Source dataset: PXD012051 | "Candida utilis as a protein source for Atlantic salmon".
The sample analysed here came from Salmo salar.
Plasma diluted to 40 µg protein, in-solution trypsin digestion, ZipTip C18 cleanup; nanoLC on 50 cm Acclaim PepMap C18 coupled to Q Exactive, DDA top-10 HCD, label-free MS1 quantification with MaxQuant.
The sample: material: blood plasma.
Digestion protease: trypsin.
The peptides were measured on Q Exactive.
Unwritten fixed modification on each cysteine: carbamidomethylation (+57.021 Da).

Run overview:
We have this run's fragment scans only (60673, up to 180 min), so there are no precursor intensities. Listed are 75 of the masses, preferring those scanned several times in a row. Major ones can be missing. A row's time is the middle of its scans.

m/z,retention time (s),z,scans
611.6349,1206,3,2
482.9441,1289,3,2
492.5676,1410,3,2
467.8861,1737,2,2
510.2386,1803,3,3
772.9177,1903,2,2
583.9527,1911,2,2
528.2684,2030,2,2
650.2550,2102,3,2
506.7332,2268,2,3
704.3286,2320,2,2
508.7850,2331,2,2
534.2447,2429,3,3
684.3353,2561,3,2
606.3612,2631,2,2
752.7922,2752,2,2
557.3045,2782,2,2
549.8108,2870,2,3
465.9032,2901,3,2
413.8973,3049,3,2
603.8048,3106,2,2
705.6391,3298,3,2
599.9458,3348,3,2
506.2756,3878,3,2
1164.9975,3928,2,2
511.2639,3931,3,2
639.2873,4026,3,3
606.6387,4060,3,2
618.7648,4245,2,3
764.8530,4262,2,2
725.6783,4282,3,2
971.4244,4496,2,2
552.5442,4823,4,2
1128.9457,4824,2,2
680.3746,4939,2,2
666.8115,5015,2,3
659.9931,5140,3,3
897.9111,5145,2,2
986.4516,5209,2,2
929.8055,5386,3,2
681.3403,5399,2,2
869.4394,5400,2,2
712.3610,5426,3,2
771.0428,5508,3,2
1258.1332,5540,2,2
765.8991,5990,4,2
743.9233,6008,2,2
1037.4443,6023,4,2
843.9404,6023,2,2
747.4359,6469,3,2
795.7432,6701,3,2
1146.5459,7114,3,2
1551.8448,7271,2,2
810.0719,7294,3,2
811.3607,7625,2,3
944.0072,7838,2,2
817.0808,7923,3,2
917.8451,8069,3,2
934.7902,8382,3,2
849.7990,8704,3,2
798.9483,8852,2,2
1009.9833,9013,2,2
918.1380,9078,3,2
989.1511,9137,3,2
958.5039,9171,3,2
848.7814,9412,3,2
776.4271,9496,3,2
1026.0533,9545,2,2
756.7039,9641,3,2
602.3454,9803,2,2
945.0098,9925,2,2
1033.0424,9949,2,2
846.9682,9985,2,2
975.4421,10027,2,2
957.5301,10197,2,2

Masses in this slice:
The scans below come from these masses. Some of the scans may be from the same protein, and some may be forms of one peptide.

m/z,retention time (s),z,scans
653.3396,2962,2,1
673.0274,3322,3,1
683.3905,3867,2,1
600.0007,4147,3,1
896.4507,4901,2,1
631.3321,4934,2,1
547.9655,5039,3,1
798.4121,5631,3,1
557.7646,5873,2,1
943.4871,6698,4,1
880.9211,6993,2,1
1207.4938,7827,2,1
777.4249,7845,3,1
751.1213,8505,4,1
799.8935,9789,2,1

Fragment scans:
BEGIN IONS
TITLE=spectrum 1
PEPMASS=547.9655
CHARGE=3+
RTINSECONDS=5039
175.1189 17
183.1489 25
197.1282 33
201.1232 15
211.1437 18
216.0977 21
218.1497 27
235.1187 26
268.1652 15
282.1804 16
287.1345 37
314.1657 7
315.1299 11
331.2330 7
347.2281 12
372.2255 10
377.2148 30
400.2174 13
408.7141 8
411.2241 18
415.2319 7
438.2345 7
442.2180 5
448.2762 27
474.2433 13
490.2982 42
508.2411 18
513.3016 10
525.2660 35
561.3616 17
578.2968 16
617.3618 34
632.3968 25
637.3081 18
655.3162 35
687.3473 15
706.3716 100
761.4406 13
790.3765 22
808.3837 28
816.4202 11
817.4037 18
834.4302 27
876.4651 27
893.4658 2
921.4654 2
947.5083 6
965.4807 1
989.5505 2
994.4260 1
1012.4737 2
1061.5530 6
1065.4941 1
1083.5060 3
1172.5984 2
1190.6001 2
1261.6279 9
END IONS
What each peak is:
y1 175.1189
y3 377.2148
y4 490.2982
y6 706.3716
y7 834.4302
y8 947.5083
y9 1061.5530
y10 1190.6001
y11 1261.6279
b3 268.1652
y7-H2O 816.4202
y7-NH3 817.4037
y7-H2O²⁺ 408.7141
y10-H2O 1172.5984
int(APL) 282.1804
int(AEN) 315.1299
int(PLAE) 411.2241
int(PLAEN) 525.2660
Hits: {"VAPLAENLQSELTTR": "99%"}

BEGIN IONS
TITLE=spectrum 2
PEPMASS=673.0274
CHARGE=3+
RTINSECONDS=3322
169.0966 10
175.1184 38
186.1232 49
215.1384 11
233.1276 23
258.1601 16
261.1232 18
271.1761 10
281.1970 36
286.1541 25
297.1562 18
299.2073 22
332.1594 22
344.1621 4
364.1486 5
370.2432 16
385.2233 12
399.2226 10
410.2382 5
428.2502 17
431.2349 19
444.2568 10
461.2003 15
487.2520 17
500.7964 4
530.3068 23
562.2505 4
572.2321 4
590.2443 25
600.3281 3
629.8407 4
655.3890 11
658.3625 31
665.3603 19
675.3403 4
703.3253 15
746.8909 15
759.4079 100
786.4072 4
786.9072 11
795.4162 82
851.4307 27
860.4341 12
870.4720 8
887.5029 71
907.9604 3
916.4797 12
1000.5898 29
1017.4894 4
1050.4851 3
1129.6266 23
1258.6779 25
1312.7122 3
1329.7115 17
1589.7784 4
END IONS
What each peak is:
y1 175.1184
y3 431.2349
y4 530.3068
y5 658.3625
y7 887.5029
y7²⁺ 444.2568
y8 1000.5898
y8²⁺ 500.7964
y9 1129.6266
y11 1329.7115
y11²⁺ 665.3603
y12²⁺ 746.8909
y13²⁺ 795.4162
y15²⁺ 916.4797
b2 186.1232
b3 299.2073
b4 428.2502
b7 759.4079
b9 1017.4894
b11 1258.6779
b11²⁺ 629.8407
y2-NH3 286.1541
y7-NH3 870.4720
y13-H2O²⁺ 786.4072
y13-NH3²⁺ 786.9072
y14-NH3²⁺ 851.4307
y15-NH3²⁺ 907.9604
b2-NH3 169.0966
b3-H2O 281.1970
b4-H2O 410.2382
int(PY-CO) 233.1276
int(PY) 261.1232
int(PYA) 332.1594
int(YAE) 364.1486
int(EPYA) 461.2003
int(PYAEE) 590.2443
int(PYAEEI) 703.3253
Hits: {"GKLEPYAEEIKTQVQQR": "99%"}

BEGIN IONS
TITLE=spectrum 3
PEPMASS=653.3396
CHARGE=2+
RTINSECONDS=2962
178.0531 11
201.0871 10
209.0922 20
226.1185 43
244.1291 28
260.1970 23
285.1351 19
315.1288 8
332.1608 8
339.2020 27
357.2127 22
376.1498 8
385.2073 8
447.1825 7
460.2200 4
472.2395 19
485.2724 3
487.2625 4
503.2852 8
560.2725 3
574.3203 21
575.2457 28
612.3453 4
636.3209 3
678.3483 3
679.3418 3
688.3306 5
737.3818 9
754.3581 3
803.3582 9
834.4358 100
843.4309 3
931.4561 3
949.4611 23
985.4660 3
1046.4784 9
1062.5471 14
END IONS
What each peak is:
y2 260.1970
y4 503.2852
y5 574.3203
y6 737.3818
y7 834.4358
y8 949.4611
y9 1062.5471
b2 244.1291
b3 357.2127
b4 472.2395
b8 931.4561
b9 1046.4784
y4-H2O 485.2724
b2-H2O 226.1185
b3-H2O 339.2020
int(AQD) 315.1288
int(PYA) 332.1608
int(DPY) 376.1498
int(PYAQ) 460.2200
int(PYAQD) 575.2457
int(PYAQDL) 688.3306
Hits: {"DKLDPYAQDLK": "99%"}

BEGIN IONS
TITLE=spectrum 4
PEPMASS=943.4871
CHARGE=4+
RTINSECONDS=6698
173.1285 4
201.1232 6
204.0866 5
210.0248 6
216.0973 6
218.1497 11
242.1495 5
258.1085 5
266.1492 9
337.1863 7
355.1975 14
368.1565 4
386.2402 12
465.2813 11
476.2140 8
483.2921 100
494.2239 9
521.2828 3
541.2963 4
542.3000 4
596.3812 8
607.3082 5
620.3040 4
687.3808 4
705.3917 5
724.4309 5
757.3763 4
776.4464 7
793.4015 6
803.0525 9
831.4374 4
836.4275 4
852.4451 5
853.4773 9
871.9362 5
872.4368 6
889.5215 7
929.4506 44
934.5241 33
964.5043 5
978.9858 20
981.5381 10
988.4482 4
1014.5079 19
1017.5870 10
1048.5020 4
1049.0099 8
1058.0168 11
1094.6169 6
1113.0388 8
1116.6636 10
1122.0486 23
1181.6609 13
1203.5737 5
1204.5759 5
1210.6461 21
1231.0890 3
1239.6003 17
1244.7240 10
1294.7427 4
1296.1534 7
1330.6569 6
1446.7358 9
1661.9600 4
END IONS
What each peak is:
y2 218.1497
y4 386.2402
y5 483.2921
y5²⁺ 242.1495
y6 596.3812
y7 724.4309
y8 853.4773
y9 981.5381
y10 1094.6169
y11 1181.6609
y12 1294.7427
b7 757.3763
b15²⁺ 836.4275
b16²⁺ 871.9362
b17²⁺ 929.4506
b18²⁺ 978.9858
b19²⁺ 1014.5079
b20²⁺ 1058.0168
b21²⁺ 1122.0486
b22²⁺ 1203.5737
y2-NH3 201.1232
y9-NH3 964.5043
b20-H2O²⁺ 1049.0099
b21-H2O²⁺ 1113.0388
b25-NH3²⁺ 1330.6569
int(SQ) 216.0973
int(QE) 258.1085
int(PPA) 266.1492
int(PPAA) 337.1863
b16²⁺ M+1 872.4368
Hits: {"KSQLGQDVNDRITESADVASQYAISLQEQLPPAAK": "50%", "KSQLGQDVNDRITESADVASQYAISIQEQLPPAAK": "50%"}
Mass alone cannot separate the I and L versions.

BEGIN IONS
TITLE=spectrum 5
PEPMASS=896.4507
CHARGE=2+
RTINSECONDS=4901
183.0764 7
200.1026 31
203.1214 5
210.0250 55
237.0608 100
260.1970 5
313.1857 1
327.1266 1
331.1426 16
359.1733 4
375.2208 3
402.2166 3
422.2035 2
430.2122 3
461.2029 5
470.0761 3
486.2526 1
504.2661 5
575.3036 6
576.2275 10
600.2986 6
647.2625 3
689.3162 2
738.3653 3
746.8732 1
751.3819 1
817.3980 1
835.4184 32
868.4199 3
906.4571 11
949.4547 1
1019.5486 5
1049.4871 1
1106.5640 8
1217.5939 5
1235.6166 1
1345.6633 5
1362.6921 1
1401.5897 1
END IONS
What each peak is:
y2 260.1970
y3 375.2208
y4 504.2661
y5 575.3036
y6 738.3653
y7 835.4184
y8 906.4571
y9 1019.5486
y10 1106.5640
y12 1362.6921
b2 200.1026
b3 331.1426
b4 430.2122
b11 1217.5939
y4-H2O 486.2526
y12-NH3 1345.6633
b2-NH3 183.0764
a4 402.2166
int(QMV) 359.1733
int(PYAE) 461.2029
int(PYAED) 576.2275
int(PYAEDL) 689.3162
Hits: {"AQMVQQSLAPYAEDLK": "99%"}

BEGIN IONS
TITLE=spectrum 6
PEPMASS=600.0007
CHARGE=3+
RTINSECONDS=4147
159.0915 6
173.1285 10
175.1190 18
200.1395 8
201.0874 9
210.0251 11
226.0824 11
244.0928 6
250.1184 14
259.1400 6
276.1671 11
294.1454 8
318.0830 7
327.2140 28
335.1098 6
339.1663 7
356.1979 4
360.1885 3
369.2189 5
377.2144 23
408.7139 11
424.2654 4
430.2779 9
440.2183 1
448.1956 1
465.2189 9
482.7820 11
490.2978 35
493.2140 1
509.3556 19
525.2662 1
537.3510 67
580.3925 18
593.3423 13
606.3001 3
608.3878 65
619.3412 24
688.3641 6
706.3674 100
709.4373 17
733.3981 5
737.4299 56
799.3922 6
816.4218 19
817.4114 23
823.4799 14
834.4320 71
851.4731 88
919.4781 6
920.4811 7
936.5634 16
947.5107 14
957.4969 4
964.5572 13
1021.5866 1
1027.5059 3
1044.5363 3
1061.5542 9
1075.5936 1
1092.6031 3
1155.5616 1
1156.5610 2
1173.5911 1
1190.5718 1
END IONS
Compared with scan 1, the neutral mass is about 156.11 Da heavier. The peaks in common include scan 1's y1, y3, y4, y6, y7, y8 and y9. Shifted by that mass: scan 1's b3 to 424.2654 (b4 here).
What each peak is:
y1 175.1190
y2 276.1671
y3 377.2144
y4 490.2978
y5 619.3412
y6 706.3674
y7 834.4320
y8 947.5107
y9 1061.5542
b3 327.2140
b4 424.2654
b5 537.3510
b6 608.3878
b7 737.4299
b7²⁺ 369.2189
b8 851.4731
b9 964.5572
b9²⁺ 482.7820
y2-NH3 259.1400
y3-NH3 360.1885
y6-H2O 688.3641
y7-H2O 816.4218
y7-NH3 817.4114
y7-H2O²⁺ 408.7139
y9-NH3 1044.5363
b10-NH3 1075.5936
a5 509.3556
a6 580.3925
a7 709.4373
a8 823.4799
a9 936.5634
int(AE) 201.0874
int(EN-H2O) 226.0824
int(EN) 244.0928
int(PLAEN) 525.2662
Hits: {"RVAPLAENLQSELTTR": "99%"}

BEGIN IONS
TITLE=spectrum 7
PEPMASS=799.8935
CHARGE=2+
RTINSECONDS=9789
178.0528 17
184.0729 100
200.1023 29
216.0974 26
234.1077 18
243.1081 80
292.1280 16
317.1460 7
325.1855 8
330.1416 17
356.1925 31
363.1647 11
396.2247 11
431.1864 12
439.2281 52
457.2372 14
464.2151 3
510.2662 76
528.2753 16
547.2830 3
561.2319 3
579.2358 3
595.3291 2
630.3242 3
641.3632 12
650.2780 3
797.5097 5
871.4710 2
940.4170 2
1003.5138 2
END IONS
What each peak is:
y2 234.1077
b2 243.1081
b3 356.1925
b4 457.2372
b5 528.2753
b6 641.3632
b9 1003.5138
y2-H2O 216.0974
y3-H2O 330.1416
y4-H2O 431.1864
y5-NH3 579.2358
y6-NH3 650.2780
y8-H2O 940.4170
b4-H2O 439.2281
b5-H2O 510.2662
int(QA) 200.1023
int(YQ) 292.1280
int(TNT) 317.1460
int(YQA) 363.1647
int(FTNT) 464.2151
Hits: {"(carb)-AQLTALYQAFTNTN": "90%"}

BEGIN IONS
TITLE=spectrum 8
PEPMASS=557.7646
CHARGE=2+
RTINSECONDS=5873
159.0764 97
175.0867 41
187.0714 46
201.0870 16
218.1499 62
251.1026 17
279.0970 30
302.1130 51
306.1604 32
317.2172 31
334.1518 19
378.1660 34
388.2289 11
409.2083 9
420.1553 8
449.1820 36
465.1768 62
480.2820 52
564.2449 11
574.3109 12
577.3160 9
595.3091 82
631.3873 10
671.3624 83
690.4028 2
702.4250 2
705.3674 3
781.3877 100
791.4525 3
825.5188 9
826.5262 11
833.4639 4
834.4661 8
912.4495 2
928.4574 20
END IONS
What each peak is:
y2 218.1499
y3 317.2172
y4 480.2820
y5 595.3091
y6 781.3877
y7 928.4574
b2 187.0714
a2 159.0764
int(DY-CO) 251.1026
int(DY) 279.0970
int(WD) 302.1130
int(DYV) 378.1660
int(FWD) 449.1820
int(WDY) 465.1768
int(WDYV) 564.2449
Hits: {"DAFWDYVAK": "99%"}

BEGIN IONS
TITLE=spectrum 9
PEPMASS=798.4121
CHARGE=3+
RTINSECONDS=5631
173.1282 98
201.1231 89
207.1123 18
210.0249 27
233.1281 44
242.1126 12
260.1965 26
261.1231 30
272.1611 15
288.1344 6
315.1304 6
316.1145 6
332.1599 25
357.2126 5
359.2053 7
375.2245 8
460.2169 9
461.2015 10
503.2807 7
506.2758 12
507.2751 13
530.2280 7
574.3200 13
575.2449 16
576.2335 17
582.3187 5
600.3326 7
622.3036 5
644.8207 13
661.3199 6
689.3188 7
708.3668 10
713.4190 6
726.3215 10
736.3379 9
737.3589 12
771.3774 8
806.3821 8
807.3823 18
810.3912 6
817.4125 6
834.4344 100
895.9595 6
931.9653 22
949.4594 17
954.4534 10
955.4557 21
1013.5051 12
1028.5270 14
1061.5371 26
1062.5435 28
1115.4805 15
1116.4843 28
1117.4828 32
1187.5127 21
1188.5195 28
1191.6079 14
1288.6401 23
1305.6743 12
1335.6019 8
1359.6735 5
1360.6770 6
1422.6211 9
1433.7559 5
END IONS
Against scan 3, the neutral mass is about 1087.55 Da heavier. Shared peaks include that scan's y2, y4, y5, y7, y8 and y9.
What each peak is:
y2 260.1965
y3 375.2245
y4 503.2807
y5 574.3200
y7 834.4344
y8 949.4594
y9 1062.5435
y11 1305.6743
y12 1433.7559
y15²⁺ 895.9595
y18²⁺ 1061.5371
b2 201.1231
b3 272.1611
y3-H2O 357.2126
y7-NH3 817.4125
y11-NH3 1288.6401
y11-NH3²⁺ 644.8207
a2 173.1282
int(PY-CO) 233.1281
int(PY) 261.1231
int(AQD) 315.1304
int(AED) 316.1145
int(APY) 332.1599
int(PYAQ) 460.2169
int(PYAE) 461.2015
int(PYAQD) 575.2449
int(PYAED) 576.2335
Hits: {"SLAPYAEDLKDKLDPYAQDLK": "99%"}

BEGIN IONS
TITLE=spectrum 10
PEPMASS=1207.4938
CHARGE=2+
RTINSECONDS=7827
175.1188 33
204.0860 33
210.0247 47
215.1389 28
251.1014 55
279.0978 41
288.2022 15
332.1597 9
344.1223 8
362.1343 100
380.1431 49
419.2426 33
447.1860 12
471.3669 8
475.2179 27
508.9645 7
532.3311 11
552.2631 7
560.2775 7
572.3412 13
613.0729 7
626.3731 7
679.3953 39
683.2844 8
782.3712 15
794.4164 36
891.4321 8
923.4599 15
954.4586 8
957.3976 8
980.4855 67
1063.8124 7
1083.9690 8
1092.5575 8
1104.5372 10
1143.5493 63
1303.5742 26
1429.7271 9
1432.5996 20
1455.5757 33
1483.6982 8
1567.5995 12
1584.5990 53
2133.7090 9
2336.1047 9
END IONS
What each peak is: none
Hits: none found

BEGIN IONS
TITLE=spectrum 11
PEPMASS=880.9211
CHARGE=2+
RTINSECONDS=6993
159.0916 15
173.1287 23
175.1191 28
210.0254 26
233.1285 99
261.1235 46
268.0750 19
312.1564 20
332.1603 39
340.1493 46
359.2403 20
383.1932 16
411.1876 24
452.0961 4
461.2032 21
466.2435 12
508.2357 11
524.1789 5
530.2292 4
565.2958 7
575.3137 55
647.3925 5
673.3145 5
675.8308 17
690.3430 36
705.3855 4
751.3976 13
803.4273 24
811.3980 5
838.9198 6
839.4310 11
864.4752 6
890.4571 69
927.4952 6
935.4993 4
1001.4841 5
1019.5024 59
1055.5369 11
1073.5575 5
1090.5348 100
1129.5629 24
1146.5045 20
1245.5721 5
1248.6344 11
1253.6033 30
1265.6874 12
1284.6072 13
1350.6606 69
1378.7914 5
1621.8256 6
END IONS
What each peak is:
y1 175.1191
y3 359.2403
y5 575.3137
y6 690.3430
y7 803.4273
y8 890.4571
y9 1019.5024
y10 1090.5348
y11 1253.6033
y12 1350.6606
y12²⁺ 675.8308
b3 340.1493
b4 411.1876
b5 508.2357
y6-NH3 673.3145
y9-H2O 1001.4841
a3 312.1564
a4 383.1932
int(PY-CO) 233.1285
int(PY) 261.1235
int(APY) 332.1603
int(PYAE) 461.2032
Hits: {"(pyro)-QDLAPYAESLDSEALR": "99%"}

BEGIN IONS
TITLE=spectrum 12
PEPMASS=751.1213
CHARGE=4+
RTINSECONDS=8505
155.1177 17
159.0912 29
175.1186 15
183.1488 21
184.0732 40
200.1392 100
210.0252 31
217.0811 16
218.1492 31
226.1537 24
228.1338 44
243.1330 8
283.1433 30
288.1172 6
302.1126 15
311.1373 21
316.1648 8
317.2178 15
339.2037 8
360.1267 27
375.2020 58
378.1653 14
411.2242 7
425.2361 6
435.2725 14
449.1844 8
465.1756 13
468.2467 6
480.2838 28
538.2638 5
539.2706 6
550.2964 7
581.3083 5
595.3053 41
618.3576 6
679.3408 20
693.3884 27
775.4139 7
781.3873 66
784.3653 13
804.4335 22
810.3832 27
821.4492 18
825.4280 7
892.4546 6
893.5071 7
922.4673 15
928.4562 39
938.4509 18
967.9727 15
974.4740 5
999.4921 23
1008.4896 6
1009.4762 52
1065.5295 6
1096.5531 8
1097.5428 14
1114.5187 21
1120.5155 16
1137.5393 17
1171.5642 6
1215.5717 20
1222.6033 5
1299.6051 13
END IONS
Against scan 8, this peptide measures about 1886.94 Da heavier. Recurring here: that scan's y2, y3, y4, y5, y6 and y7.
What each peak is:
y2 218.1492
y3 317.2178
y4 480.2838
y5 595.3053
y6 781.3873
y7 928.4562
y8 999.4921
y9 1114.5187
y10 1215.5717
b2 228.1338
b3 375.2020
b4 538.2638
a2 200.1392
int(TD) 217.0811
int(PK) 226.1537
int(LE) 243.1330
int(FY-CO) 283.1433
int(TDA) 288.1172
int(WD) 302.1126
int(FY) 311.1373
int(PQL) 339.2037
int(DYV) 378.1653
int(FWD) 449.1844
int(WDY) 465.1756
int(PQLE) 468.2467
int(PKPQLE) 693.3884
immonium W 159.0912
Hits: {"NLFYADEPKPQLEQLTDAFWDYVAK": "99%"}

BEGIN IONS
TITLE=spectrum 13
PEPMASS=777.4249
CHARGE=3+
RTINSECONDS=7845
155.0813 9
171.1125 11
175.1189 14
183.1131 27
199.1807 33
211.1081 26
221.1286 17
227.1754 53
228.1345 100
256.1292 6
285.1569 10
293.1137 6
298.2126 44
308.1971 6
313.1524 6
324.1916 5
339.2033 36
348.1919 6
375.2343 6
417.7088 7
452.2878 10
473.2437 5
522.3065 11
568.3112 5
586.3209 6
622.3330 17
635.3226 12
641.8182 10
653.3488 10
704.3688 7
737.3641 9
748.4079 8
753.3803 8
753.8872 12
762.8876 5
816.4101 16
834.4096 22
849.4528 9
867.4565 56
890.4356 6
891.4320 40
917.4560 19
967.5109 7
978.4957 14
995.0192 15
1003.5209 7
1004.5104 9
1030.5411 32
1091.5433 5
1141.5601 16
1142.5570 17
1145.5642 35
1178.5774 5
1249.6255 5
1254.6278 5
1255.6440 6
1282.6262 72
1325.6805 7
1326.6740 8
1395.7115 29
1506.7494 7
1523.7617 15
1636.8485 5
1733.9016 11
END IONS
What each peak is:
y6 704.3688
y18²⁺ 1030.5411
b2 171.1125
b5 452.2878
Hits: {"VAPLAENLQSELTTRAQMVQK isolated at M+3": "35%"}

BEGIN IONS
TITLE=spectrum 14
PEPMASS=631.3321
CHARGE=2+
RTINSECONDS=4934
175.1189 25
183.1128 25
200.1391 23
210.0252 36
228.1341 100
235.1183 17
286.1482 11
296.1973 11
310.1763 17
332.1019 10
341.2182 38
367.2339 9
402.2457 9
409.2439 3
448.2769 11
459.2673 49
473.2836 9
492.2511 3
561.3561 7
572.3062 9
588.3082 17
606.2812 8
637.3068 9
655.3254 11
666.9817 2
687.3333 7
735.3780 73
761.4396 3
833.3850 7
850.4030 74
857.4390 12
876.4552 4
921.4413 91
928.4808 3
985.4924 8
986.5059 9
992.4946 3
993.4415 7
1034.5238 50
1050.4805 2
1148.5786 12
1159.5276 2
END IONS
What each peak is:
y1 175.1189
y3 402.2457
y4 459.2673
y5 588.3082
y6 735.3780
y7 850.4030
y8 921.4413
y9 1034.5238
y10 1148.5786
b2 228.1341
b3 341.2182
y2-NH3 286.1482
y7-NH3 833.3850
a2 200.1391
Hits: {"INLADFEGVQR": "99%"}

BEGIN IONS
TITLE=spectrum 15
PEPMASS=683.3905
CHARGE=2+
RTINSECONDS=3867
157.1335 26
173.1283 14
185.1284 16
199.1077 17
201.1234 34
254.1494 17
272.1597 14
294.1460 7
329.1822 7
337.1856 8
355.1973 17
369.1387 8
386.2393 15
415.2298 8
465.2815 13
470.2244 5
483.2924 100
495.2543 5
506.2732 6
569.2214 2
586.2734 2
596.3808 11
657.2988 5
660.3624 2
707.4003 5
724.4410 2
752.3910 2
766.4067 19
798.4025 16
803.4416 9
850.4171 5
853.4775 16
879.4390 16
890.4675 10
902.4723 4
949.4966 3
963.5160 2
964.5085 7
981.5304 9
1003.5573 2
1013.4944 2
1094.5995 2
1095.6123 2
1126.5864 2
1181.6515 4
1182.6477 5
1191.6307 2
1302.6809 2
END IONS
What each peak is:
y4 386.2393
y5 483.2924
y6 596.3808
y7 724.4410
y8 853.4775
y9 981.5304
y11 1181.6515
b2 185.1284
b3 272.1597
y2-NH3 201.1234
y9-NH3 964.5085
b3-H2O 254.1494
b7-H2O 752.3910
b9-NH3 963.5160
a2 157.1335
int(SLQ) 329.1822
int(PPAA) 337.1856
y11 M+1 1182.6477
Hits: {"AISLQEQLPPAAK": "50%", "AISIQEQLPPAAK": "50%"}
Mass alone cannot separate the I and L versions.

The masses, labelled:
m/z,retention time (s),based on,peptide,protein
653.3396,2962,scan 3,DKLDPYAQDLK,APOA4
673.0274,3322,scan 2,GKLEPYAEEIKTQVQQR,APOA4
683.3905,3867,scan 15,AISLQEQLPPAAK (I or L uncertain),APOA4
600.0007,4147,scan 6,RVAPLAENLQSELTTR,a variant or close relative of APOA4
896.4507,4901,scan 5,AQMVQQSLAPYAEDLK,APOA4
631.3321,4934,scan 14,INLADFEGVQR,fgl1
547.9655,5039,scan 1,VAPLAENLQSELTTR,APOA4 (or a close relative)
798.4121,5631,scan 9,SLAPYAEDLKDKLDPYAQDLK,APOA4
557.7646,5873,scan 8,DAFWDYVAK,APOA4
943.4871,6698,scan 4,KSQLGQDVNDRITESADVASQYAISLQEQLPPAAK (I or L uncertain),APOA4
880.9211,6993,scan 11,(pyro)-QDLAPYAESLDSEALR,APOA4
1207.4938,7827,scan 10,not assigned,-
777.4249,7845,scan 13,VAPLAENLQSELTTRAQMVQK isolated at M+3 (only a guess),"a variant or close relative of APOA4, if the peptide is right"
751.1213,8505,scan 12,NLFYADEPKPQLEQLTDAFWDYVAK,APOA4
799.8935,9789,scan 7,(carb)-AQLTALYQAFTNTN,APOA4

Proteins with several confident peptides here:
- Scans 1, 2, 3, 4, 5, 6, 7, 8, 9, 11, 12 and 15: 12 peptides of Apolipoprotein A-IV (APOA4, B5X8U6) or of its close relatives. Scan 13 may belong here too.